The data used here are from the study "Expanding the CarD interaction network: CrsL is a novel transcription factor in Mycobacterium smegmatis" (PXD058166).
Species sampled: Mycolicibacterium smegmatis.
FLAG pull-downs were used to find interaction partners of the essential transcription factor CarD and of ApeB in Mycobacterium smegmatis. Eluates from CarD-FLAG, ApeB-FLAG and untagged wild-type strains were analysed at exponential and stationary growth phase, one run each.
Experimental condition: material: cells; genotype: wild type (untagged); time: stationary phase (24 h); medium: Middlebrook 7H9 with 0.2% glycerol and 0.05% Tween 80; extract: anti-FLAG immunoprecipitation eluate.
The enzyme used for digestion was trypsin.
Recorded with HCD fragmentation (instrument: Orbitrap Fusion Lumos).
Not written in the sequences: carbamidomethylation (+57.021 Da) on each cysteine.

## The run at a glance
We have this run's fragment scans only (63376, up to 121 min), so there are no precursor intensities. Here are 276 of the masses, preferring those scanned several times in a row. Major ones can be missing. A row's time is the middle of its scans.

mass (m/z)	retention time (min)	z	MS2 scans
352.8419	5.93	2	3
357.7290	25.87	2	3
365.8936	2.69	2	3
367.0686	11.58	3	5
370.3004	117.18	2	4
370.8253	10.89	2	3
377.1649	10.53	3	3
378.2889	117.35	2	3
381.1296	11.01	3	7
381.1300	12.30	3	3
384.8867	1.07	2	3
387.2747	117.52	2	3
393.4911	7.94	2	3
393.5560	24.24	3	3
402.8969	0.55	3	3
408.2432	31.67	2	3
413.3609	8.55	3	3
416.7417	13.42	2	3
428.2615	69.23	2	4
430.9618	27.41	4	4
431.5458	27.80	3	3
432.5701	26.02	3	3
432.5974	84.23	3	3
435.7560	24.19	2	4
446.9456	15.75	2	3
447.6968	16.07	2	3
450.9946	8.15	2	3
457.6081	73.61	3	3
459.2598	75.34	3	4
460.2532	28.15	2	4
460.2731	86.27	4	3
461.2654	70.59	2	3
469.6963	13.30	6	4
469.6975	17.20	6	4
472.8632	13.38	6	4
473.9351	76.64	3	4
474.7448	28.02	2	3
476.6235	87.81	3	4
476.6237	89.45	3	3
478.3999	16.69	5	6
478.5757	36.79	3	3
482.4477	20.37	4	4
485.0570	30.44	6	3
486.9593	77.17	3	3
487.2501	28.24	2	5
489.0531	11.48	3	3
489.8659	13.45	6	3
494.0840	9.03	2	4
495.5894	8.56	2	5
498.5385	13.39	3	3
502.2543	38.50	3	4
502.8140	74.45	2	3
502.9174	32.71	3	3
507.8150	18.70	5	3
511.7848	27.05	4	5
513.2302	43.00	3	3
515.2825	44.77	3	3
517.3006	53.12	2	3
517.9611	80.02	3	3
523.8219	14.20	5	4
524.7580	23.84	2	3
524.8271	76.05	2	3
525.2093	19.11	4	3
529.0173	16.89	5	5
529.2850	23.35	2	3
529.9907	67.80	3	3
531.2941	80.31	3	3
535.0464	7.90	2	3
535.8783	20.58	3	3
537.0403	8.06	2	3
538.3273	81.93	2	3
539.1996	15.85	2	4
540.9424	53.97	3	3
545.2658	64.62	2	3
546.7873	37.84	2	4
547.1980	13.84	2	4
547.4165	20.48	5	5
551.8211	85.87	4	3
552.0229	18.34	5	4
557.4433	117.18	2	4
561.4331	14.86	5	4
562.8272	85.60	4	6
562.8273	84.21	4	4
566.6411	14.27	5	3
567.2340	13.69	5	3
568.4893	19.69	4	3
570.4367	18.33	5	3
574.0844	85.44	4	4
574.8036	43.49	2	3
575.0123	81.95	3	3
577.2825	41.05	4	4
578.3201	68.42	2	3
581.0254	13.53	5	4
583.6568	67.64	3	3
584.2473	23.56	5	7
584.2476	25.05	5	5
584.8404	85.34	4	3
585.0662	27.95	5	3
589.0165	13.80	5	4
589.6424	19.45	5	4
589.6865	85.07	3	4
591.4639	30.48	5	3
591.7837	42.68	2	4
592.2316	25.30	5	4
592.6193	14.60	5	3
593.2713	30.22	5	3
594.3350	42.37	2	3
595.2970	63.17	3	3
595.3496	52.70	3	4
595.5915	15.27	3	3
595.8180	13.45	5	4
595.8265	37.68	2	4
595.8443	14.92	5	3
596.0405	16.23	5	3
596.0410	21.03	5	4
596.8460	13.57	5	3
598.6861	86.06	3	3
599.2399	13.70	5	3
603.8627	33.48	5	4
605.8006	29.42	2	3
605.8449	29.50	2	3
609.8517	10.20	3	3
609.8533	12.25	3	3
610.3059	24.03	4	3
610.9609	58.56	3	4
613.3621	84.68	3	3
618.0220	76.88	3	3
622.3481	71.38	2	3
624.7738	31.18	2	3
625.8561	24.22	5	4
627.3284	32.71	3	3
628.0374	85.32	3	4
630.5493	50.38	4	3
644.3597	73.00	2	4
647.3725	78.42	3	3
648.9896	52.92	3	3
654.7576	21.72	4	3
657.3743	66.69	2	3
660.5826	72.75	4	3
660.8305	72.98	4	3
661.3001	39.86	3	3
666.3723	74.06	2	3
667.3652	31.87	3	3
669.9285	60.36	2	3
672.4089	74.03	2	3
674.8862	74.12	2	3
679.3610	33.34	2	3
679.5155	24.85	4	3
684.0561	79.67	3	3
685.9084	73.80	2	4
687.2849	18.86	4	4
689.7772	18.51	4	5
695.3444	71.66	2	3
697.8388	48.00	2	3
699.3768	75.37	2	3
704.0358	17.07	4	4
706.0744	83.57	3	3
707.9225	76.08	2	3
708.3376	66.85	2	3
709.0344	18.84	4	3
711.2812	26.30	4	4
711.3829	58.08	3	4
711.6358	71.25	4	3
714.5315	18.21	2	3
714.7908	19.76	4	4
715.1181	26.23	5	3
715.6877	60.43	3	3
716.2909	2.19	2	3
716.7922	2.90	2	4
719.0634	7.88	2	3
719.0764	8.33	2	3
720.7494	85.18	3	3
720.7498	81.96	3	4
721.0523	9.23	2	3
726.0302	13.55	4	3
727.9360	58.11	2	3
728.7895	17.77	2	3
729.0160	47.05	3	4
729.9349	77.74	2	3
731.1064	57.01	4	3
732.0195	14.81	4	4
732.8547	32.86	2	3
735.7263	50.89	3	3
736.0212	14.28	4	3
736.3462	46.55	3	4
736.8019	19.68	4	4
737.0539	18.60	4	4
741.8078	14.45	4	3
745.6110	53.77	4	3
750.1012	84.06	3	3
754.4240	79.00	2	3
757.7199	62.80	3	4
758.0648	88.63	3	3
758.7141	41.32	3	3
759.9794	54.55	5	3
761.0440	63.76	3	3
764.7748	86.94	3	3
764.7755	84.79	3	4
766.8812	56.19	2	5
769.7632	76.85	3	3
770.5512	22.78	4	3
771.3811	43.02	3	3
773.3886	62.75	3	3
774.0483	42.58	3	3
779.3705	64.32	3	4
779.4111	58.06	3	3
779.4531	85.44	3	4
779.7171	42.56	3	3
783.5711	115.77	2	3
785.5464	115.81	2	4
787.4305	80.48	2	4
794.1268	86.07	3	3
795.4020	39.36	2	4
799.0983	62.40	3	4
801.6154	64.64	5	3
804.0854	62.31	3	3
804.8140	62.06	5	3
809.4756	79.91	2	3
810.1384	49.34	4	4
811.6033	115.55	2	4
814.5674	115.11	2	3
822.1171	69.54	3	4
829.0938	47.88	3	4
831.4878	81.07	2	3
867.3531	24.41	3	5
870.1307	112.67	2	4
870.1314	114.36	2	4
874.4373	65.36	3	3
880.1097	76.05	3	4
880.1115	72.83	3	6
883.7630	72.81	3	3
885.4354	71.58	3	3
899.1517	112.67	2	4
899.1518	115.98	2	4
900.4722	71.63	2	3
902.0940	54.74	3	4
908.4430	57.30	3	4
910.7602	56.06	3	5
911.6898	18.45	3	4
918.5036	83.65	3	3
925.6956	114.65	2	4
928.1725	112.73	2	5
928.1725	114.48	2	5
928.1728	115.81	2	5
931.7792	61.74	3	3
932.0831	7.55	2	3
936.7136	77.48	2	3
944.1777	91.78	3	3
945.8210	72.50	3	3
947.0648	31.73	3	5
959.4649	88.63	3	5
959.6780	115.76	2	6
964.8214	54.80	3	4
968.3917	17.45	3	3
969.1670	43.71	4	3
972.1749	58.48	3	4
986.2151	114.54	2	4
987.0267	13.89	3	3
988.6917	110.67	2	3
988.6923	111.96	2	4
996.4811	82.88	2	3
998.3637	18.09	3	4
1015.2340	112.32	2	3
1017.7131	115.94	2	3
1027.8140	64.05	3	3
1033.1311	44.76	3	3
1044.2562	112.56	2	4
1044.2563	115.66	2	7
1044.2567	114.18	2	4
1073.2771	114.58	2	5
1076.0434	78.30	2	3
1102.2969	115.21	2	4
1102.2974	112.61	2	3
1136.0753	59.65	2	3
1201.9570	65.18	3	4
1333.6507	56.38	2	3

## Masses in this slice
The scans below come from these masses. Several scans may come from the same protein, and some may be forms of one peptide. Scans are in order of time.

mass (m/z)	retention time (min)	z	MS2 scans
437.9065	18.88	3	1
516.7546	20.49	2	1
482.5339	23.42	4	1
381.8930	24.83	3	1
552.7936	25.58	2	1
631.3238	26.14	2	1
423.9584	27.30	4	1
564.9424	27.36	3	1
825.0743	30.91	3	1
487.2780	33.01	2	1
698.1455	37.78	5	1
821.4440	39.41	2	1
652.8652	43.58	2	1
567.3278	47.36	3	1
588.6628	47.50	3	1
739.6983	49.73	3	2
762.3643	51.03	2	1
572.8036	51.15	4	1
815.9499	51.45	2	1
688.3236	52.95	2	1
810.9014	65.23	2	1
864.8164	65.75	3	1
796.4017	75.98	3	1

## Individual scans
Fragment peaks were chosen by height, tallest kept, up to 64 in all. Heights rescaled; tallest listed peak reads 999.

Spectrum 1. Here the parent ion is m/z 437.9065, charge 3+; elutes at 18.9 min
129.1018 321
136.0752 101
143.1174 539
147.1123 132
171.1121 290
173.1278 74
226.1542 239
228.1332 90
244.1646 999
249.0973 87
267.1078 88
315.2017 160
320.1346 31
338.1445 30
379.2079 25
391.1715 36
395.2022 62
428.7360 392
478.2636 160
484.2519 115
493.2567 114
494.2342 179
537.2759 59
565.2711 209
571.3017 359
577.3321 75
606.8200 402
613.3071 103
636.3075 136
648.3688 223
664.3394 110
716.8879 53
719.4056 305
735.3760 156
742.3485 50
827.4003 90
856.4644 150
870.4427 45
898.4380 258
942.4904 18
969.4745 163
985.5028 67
Putative IDs: {"VAGVEHAAVYAPK": "99%"}
From: 3-oxoacyl-(Acyl-carrier-protein) synthase 1 KasA (kasA, I7FPP0)
Peak identities: 129.1018 y1-H2O, 136.0752 imm Y, 143.1174 a2, 147.1123 y1, 171.1121 b2, 226.1542 y2-H2O, 228.1332 b3, 244.1646 y2, 249.0973 int EH-H2O, 267.1078 int EH, 315.2017 y3, 320.1346 int EHA-H2O, 338.1445 int EHA, 379.2079 int HAAV, 428.7360 y8 2+, 478.2636 y4, 484.2519 y9-H2O 2+, 493.2567 y9 2+, 571.3017 y11 2+, 577.3321 y5, 606.8200 y12 2+, 648.3688 y6, 664.3394 b7, 719.4056 y7, 735.3760 b8, 856.4644 y8, 985.5028 y9

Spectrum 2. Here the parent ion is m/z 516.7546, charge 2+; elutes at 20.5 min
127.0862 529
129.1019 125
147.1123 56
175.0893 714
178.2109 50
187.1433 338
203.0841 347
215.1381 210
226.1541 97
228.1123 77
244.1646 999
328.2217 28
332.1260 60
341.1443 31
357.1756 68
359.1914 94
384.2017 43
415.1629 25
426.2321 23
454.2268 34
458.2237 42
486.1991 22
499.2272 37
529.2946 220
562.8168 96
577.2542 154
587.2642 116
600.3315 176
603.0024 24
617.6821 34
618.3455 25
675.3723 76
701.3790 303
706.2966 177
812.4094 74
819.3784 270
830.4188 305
Putative IDs: {"AMETAGLDPK": "99%"}
From: 3-oxoacyl-(Acyl-carrier-protein) synthase 1 KasA (kasA, I7FPP0)
Peak identities: 129.1019 y1-H2O, 147.1123 y1, 175.0893 a2, 203.0841 b2, 226.1541 y2-H2O, 244.1646 y2, 332.1260 b3, 357.1756 int AGLD, 359.1914 y3, 415.1629 b4-H2O, 486.1991 b5-H2O, 529.2946 y5, 600.3315 y6, 701.3790 y7, 812.4094 y8-H2O, 830.4188 y8
Likely co-fragmented peptide: TLLEGEESR (2+), giving 215.1381 b2, 328.2217 b3, 577.2542 y5, 706.2966 y6, 819.3784 y7

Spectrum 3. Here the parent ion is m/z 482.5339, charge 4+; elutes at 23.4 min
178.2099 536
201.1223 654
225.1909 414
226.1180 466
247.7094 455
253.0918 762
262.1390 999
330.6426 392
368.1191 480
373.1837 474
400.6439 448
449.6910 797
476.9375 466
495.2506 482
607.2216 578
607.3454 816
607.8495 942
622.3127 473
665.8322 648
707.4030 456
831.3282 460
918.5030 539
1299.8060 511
Putative IDs: not identified

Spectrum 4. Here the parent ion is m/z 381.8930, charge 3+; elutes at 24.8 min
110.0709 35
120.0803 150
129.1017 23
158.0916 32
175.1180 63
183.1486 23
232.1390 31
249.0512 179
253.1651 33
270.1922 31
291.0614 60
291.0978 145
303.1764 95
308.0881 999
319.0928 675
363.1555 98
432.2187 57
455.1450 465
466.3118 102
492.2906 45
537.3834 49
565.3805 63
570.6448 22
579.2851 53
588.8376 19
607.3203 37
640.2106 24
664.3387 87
Putative IDs: {"IRPVVFEAGR": "99%"}
From: Cytochrome P450 (MSMEI_1178, I7G512)
Peak identities: 120.0803 imm F, 158.0916 y1-NH3, 175.1180 y1, 232.1390 y2, 253.1651 b2-NH3, 270.1922 b2, 303.1764 y3, 432.2187 y4, 466.3118 b4, 537.3834 a5, 565.3805 b5, 579.2851 y5

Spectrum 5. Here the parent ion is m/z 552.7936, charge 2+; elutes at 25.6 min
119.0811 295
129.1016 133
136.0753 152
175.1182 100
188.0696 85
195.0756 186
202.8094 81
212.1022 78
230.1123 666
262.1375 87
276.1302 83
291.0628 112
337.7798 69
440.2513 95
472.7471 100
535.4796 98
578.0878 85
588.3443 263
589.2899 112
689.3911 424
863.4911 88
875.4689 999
Putative IDs: {"TQWTNTVVR": "90%"}
From: Tetracenomycin polyketide synthesis O-methyltransferase TcmP (MSMEG_6473, A0R698)
Peak identities: 175.1182 y1, 212.1022 b2-H2O, 230.1123 b2, 588.3443 y5, 689.3911 y6, 875.4689 y7

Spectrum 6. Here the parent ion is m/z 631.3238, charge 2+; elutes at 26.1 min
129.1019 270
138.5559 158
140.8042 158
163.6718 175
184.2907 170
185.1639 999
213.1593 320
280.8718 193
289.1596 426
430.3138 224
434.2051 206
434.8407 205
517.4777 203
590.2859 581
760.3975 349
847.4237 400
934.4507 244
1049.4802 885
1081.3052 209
Putative IDs: {"LVDSSGLSVDNR": "99%"}
From: Carboxypeptidase DacB (dacB, A0R596)
Peak identities: 185.1639 a2, 213.1593 b2, 289.1596 y2, 590.2859 y5, 760.3975 y7, 847.4237 y8, 934.4507 y9, 1049.4802 y10

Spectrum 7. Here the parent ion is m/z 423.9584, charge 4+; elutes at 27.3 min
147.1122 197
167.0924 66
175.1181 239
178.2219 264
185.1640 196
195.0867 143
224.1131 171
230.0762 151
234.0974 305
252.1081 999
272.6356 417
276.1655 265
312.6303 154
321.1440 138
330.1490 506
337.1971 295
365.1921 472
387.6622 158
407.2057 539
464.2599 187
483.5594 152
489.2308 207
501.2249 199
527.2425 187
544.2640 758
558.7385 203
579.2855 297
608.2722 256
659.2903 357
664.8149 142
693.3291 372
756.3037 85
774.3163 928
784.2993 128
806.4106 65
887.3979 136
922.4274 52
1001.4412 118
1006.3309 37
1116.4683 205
Putative IDs: {"IGGHLVDNIDDHMTR": "99%"}
From: 3-oxoacyl-(Acyl-carrier-protein) synthase 1 KasA (kasA, I7FPP0)
Peak identities: 167.0924 int GH-CO, 175.1181 y1, 195.0867 int GH, 230.0762 int DN, 252.1081 int GGH, 272.6356 y4 2+, 276.1655 y2, 321.1440 y5-H2O 2+, 330.1490 y5 2+, 337.1971 a4, 365.1921 b4, 387.6622 y6 2+, 407.2057 y3, 489.2308 y12 3+, 501.2249 y8 2+, 527.2425 y14 3+, 544.2640 y4, 558.7385 y9 2+, 608.2722 y10 2+, 659.2903 y5, 664.8149 y11 2+, 756.3037 y6-H2O, 774.3163 y6, 806.4106 b8, 887.3979 y7, 1001.4412 y8, 1116.4683 y9

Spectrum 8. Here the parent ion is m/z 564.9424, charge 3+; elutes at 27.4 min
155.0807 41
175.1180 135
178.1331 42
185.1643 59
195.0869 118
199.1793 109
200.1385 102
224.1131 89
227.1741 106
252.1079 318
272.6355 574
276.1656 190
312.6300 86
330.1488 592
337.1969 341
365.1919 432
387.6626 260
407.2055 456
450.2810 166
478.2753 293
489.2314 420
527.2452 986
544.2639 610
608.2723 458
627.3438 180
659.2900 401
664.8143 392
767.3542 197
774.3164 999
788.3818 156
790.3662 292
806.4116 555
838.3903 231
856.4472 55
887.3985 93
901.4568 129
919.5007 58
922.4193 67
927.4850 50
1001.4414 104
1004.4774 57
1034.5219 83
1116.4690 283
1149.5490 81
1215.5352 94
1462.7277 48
The same neutral mass as scan 7, at another charge and at about the same time. Shared peaks include scan 7's y6 2+, y7, y8, y9, y10 2+, y11 2+, y12 3+ and y14 3+.
Putative IDs: {"IGGHLVDNIDDHMTR": "99%"}
From: 3-oxoacyl-(Acyl-carrier-protein) synthase 1 KasA (kasA, I7FPP0)
Peak identities: 175.1180 y1, 195.0869 int GH, 200.1385 a3, 252.1079 int GGH, 272.6355 y4 2+, 276.1656 y2, 330.1488 y5 2+, 337.1969 a4, 365.1919 b4, 387.6626 y6 2+, 407.2055 y3, 450.2810 a5, 478.2753 b5, 489.2314 y12 3+, 527.2452 y14 3+, 544.2639 y4, 608.2723 y10 2+, 659.2900 y5, 664.8143 y11 2+, 774.3164 y6, 790.3662 y14 2+, 806.4116 b8, 887.3985 y7, 919.5007 b9, 1001.4414 y8, 1034.5219 b10, 1116.4690 y9, 1149.5490 b11, 1215.5352 y10
Likely co-fragmented peptide: LRDLETQAEDGTFAK (3+), giving 627.3438 b5, 767.3542 y7, 838.3903 y8, 856.4472 b7, 927.4850 b8

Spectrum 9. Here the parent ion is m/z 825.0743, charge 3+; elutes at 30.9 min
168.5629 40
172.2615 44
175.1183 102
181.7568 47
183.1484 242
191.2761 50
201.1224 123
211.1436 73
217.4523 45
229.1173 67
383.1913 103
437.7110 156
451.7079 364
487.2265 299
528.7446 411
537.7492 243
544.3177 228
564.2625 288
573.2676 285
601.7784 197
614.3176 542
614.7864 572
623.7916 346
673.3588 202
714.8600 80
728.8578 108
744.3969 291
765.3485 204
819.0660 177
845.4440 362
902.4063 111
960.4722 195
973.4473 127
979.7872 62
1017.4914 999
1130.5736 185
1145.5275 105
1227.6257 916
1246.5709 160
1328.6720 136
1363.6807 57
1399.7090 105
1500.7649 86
Putative IDs: {"DIDHVNAHATATPIGDTAEANALR": "99%"}
From: 3-oxoacyl-(Acyl-carrier-protein) synthase 1 KasA (kasA, I7FPP0)
Peak identities: 175.1183 y1, 183.1484 int PI-CO, 201.1224 a2, 211.1436 int PI, 229.1173 b2, 383.1913 int PIGD, 451.7079 b8 2+, 487.2265 b9 2+, 528.7446 b10-H2O 2+, 537.7492 b10 2+, 544.3177 y5, 564.2625 b11-H2O 2+, 573.2676 b11 2+, 614.3176 y12 2+, 614.7864 b12-H2O 2+, 623.7916 b12 2+, 673.3588 y6, 728.8578 b14 2+, 744.3969 y7, 765.3485 b7, 819.0660 p-H2O 3+, 845.4440 y8, 902.4063 b8, 960.4722 y9, 973.4473 b9, 1017.4914 y10, 1130.5736 y11, 1145.5275 b11, 1227.6257 y12, 1246.5709 b12, 1328.6720 y13, 1399.7090 y14, 1500.7649 y15

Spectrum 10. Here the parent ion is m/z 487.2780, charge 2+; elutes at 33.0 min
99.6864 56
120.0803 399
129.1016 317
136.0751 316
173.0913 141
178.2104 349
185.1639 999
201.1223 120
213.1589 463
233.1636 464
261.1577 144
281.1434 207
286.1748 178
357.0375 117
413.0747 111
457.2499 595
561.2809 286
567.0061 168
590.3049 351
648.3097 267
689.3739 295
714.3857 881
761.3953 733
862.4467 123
Putative IDs: {"LVLSPTGMR": "75%", "something unlisted": "25%"}
From: Uncharacterized protein (MSMEI_1682, I7G694), if the peptide is right
Peak identities: 185.1639 a2, 213.1589 b2, 281.1434 y5 2+, 561.2809 y5, 648.3097 y6, 761.3953 y7

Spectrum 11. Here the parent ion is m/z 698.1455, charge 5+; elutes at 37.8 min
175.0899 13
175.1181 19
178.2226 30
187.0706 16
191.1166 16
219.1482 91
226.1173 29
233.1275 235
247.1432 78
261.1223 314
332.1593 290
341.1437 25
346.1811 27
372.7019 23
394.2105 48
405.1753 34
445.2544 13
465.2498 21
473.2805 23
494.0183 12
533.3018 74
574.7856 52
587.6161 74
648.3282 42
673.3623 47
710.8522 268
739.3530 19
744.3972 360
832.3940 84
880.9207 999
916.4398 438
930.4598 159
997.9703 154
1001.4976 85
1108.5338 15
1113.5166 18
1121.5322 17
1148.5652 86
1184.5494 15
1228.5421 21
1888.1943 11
Compared with scan 9, the neutral mass is about 1013.49 Da heavier. Recurring here: that scan's y1, y6 and y7.
Putative IDs: {"AMETAGLDPKDIDHVNAHATATPIGDTAEANALR": "60%", "something unlisted": "40%"}
From: 3-oxoacyl-(Acyl-carrier-protein) synthase 1 KasA (kasA, I7FPP0), if the peptide is right
Peak identities: 175.0899 a2, 175.1181 y1, 372.7019 y7 2+, 473.2805 y4, 673.3623 y6, 744.3972 y7, 880.9207 b17-H2O 2+, 1121.5322 b22-H2O 2+
Likely co-fragmented peptide: FVFAGEPTTVGNR (2+), giving 247.1432 b2, 346.1811 y3, 394.2105 b3, 465.2498 b4, 930.4598 y9, 1001.4976 y10, 1148.5652 y11

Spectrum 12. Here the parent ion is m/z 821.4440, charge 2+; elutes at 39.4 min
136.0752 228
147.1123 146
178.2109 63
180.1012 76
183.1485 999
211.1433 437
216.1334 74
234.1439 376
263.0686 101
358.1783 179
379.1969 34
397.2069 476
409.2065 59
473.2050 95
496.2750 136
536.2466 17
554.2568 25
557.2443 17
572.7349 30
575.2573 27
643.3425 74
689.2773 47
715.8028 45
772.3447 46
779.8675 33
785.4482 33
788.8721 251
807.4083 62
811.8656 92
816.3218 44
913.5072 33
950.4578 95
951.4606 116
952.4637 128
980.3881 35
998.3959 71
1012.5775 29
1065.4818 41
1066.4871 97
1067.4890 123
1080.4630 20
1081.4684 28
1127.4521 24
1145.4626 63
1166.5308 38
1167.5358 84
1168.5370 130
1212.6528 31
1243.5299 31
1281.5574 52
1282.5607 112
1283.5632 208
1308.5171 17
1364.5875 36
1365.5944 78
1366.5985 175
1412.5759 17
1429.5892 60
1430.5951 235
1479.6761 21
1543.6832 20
Putative IDs: {"GGTTIAEVQSAPLIER": "90%"}
From: Carboxypeptidase DacB (dacB, A0R596)
Peak identities: 785.4482 y7, 913.5072 y8, 1012.5775 y9, 1212.6528 y11

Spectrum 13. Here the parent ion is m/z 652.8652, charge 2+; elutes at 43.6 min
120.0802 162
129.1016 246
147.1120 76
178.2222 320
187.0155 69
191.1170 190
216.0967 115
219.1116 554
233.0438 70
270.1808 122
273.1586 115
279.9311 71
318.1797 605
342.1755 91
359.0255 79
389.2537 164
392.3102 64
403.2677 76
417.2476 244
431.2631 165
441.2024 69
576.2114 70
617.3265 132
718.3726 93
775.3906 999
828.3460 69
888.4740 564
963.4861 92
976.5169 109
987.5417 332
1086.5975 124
Putative IDs: {"FAVVIGTGLGGGEK": "99%"}
From: 3-oxoacyl-(Acyl-carrier-protein) synthase 1 KasA (kasA, I7FPP0)
Peak identities: 120.0802 imm F, 129.1016 y1-H2O, 147.1120 y1, 191.1170 a2, 216.0967 int GTG, 219.1116 b2, 270.1808 int AVV, 318.1797 b3, 389.2537 a4, 417.2476 b4, 617.3265 y7, 718.3726 y8, 775.3906 y9, 888.4740 y10, 987.5417 y11

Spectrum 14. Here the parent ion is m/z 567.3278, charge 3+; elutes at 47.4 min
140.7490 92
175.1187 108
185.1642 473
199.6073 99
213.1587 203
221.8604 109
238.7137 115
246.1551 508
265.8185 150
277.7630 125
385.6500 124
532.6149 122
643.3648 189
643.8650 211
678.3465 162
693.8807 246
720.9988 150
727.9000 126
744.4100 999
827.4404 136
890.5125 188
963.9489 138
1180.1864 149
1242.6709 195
Putative IDs: {"VLTTAAALLTLDRDAR": "90%"}
From: Carboxypeptidase DacB (dacB, A0R596)
Peak identities: 175.1187 y1, 185.1642 a2, 213.1587 b2, 246.1551 y2, 643.3648 y12 2+, 643.8650 y12 2+ iso1, 693.8807 y13 2+, 744.4100 y14 2+

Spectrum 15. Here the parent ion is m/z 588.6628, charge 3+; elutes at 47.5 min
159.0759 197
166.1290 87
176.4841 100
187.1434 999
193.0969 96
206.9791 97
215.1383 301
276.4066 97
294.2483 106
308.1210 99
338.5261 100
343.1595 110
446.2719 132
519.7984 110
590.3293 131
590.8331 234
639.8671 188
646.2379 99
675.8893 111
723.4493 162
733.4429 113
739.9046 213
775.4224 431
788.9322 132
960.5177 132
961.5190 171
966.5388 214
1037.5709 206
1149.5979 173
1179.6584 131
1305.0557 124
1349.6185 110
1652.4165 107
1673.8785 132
Putative IDs: {"TLAEAVAAAGHNLVVTAR": "90%"}
From: Short chain dehydrogenase (MSMEG_2026, A0QU00)
Peak identities: 187.1434 a2, 215.1383 b2, 446.2719 y4, 590.3293 y12 2+, 639.8671 y13 2+, 739.9046 y15 2+, 775.4224 y16 2+, 966.5388 y9, 1037.5709 y10, 1179.6584 y12

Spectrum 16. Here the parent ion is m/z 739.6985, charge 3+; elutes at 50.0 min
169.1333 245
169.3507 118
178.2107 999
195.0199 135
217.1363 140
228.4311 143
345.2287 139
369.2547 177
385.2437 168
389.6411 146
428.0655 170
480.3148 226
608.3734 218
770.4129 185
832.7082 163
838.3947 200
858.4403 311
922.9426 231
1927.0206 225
Putative IDs: {"LMGAGITSDAFHM(ox)VAPAADGLR": "55%", "something unlisted": "45%"}
From: 3-oxoacyl-(Acyl-carrier-protein) synthase 1 KasA (kasA, I7FPP0), if the peptide is right
Peak identities: 217.1363 a2, 345.2287 y3, 770.4129 y8, 922.9426 y18 2+

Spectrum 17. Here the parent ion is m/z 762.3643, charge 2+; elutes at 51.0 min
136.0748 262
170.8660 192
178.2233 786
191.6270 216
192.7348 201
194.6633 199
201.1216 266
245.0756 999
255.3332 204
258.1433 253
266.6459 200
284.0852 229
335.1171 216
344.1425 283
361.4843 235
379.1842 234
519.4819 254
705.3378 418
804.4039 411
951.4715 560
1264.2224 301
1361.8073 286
Putative IDs: {"DEVTQFVSDNLEK": "90%"}
From: Twin-arginine translocation pathway signal (MSMEI_0864, I7G492)
Peak identities: 201.1216 int VT, 245.0756 b2, 258.1433 y2-H2O, 344.1425 b3, 705.3378 y6, 804.4039 y7, 951.4715 y8

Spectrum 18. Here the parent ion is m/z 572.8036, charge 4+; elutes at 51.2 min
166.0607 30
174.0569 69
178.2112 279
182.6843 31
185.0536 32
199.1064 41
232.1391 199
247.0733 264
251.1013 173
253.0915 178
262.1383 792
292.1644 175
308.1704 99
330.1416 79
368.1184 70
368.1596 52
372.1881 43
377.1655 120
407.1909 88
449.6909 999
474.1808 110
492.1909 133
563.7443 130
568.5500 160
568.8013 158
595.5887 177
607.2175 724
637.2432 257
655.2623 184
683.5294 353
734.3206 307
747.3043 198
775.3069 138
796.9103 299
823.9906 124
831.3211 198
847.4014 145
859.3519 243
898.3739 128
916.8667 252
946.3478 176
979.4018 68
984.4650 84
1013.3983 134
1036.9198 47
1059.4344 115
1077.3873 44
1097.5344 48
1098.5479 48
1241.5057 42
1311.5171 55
Putative IDs: {"QFLAVHPEAVVLHLGCGLDGR": "90%"}
From: Tetracenomycin polyketide synthesis O-methyltransferase TcmP (MSMEG_6473, A0R698)
Peak identities: 232.1391 y2, 330.1416 y3-NH3, 372.1881 b3-NH3, 568.5500 p-NH3 4+, 568.8013 p-NH3 4+ iso1, 734.3206 y7, 796.9103 y15 2+, 847.4014 y8, 984.4650 y9, 1097.5344 y10

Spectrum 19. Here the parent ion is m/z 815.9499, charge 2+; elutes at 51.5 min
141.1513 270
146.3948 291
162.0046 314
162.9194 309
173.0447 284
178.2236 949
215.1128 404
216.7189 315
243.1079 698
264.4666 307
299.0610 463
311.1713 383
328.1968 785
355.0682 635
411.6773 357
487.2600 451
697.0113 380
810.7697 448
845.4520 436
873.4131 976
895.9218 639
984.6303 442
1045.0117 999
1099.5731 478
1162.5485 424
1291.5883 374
Putative IDs: {"VLTFALISNNAGPTGR": "60%", "something unlisted": "40%"}
From: Carboxypeptidase DacB (dacB, A0R596), if the peptide is right
Peak identities: 215.1128 y2-NH3, 487.2600 y5, 873.4131 y9, 1099.5731 y11

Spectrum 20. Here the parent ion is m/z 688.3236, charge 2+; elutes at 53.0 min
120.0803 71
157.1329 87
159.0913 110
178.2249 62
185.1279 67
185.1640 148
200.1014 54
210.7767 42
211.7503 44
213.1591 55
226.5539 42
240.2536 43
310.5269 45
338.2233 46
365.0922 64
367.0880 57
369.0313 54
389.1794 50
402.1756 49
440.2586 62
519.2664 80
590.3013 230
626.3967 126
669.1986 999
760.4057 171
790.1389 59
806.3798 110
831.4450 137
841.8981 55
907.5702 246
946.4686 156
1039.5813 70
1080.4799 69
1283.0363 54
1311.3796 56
Putative IDs: {"GADWDAAVAAWSR": "90%"}
From: 3-isopropylmalate dehydratase large subunit (leuC, A0QUY9)
Peak identities: 159.0913 imm W, 519.2664 y4, 590.3013 y5, 760.4057 y7, 831.4450 y8, 946.4686 y9

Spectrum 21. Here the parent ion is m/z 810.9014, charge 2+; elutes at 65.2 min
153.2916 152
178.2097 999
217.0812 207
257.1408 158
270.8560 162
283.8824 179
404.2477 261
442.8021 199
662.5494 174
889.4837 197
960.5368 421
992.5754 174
Putative IDs: {"TDDTDIADLASVLSGK": "90%"}
From: Twin-arginine translocation pathway signal (MSMEI_0864, I7G492)
Peak identities: 217.0812 b2, 404.2477 y4, 889.4837 y9, 960.5368 y10

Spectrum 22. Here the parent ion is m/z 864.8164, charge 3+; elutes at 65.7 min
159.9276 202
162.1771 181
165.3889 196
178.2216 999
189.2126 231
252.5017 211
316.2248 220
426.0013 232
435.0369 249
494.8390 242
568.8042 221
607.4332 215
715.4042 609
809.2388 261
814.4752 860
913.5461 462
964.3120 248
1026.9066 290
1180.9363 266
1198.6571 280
Putative IDs: {"KVSPLAVQMIMPNGAAAVVGLELGAR": "60%", "something unlisted": "40%"}
From: 3-oxoacyl-(Acyl-carrier-protein) synthase 1 KasA (kasA, I7FPP0), if the peptide is right
Peak identities: 715.4042 y7, 814.4752 y8, 913.5461 y9, 1198.6571 b11

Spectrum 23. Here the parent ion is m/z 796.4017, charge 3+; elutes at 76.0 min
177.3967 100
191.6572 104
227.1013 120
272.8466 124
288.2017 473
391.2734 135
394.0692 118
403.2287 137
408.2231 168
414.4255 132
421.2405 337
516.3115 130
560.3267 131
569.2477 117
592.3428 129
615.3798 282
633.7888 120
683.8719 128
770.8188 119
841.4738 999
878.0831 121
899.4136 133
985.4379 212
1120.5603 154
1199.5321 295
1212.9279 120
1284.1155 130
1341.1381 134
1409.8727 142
Putative IDs: {"LAPGPGVEWFDVDYPEVIDLR": "90%"}
From: Tetracenomycin polyketide synthesis O-methyltransferase TcmP (MSMEG_6473, A0R698)
Peak identities: 227.1013 int PE, 288.2017 y2, 403.2287 y3, 408.2231 int PGPGV, 421.2405 y7 2+, 516.3115 y4, 592.3428 b7, 615.3798 y5, 841.4738 y7

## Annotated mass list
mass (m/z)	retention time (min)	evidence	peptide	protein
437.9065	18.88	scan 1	VAGVEHAAVYAPK	kasA
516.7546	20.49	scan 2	AMETAGLDPK	kasA
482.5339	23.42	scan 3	unassigned	-
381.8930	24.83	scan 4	IRPVVFEAGR	Cytochrome P450 (I7G512)
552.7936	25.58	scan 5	TQWTNTVVR	Tetracenomycin polyketide synthesis O-methyltransferase TcmP (A0R698)
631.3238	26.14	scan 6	LVDSSGLSVDNR	dacB
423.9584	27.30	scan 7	IGGHLVDNIDDHMTR	kasA
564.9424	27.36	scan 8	IGGHLVDNIDDHMTR	kasA
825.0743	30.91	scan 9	DIDHVNAHATATPIGDTAEANALR	kasA
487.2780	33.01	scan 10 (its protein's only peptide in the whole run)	LVLSPTGMR (uncertain)	Uncharacterized protein (I7G694), if the peptide is right (rests on one peptide)
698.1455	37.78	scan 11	AMETAGLDPKDIDHVNAHATATPIGDTAEANALR (uncertain)	kasA, if the peptide is right
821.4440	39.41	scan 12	GGTTIAEVQSAPLIER	dacB
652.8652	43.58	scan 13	FAVVIGTGLGGGEK	kasA
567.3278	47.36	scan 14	VLTTAAALLTLDRDAR	dacB
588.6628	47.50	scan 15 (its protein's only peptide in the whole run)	TLAEAVAAAGHNLVVTAR	Short chain dehydrogenase (A0QU00) (rests on one peptide)
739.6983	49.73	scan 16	LMGAGITSDAFHM(ox)VAPAADGLR (uncertain)	kasA, if the peptide is right
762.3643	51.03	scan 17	DEVTQFVSDNLEK	Twin-arginine translocation pathway signal (I7G492)
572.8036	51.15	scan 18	QFLAVHPEAVVLHLGCGLDGR	Tetracenomycin polyketide synthesis O-methyltransferase TcmP (A0R698)
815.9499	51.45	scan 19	VLTFALISNNAGPTGR (uncertain)	dacB, if the peptide is right
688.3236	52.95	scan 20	GADWDAAVAAWSR	leuC
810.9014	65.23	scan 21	TDDTDIADLASVLSGK	Twin-arginine translocation pathway signal (I7G492)
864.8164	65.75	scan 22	KVSPLAVQMIMPNGAAAVVGLELGAR (uncertain)	kasA, if the peptide is right
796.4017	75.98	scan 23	LAPGPGVEWFDVDYPEVIDLR	Tetracenomycin polyketide synthesis O-methyltransferase TcmP (A0R698)

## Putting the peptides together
- Scans 1, 2, 7, 8, 9 and 13: 5 peptides of 3-oxoacyl-(Acyl-carrier-protein) synthase 1 KasA (kasA, I7FPP0). These scans cover residues 60-74, 108-121 and 294-340 of its 416 residues. Scans 11, 16 and 22 may belong here too.
- Scans 5, 18 and 23: 3 peptides of Tetracenomycin polyketide synthesis O-methyltransferase TcmP (MSMEG_6473, A0R698). These scans cover residues 76-96, 100-120 and 196-204 of its 272 residues.
- Scans 6, 12 and 14: 3 peptides of Carboxypeptidase DacB (dacB, A0R596). These scans cover residues 117-132, 271-286 and 339-350 of its 460 residues. Scan 19 may belong here too.
- Scans 17 and 21: 2 peptides of Twin-arginine translocation pathway signal (MSMEI_0864, I7G492). These scans cover residues 48-60 and 68-83 of its 167 residues.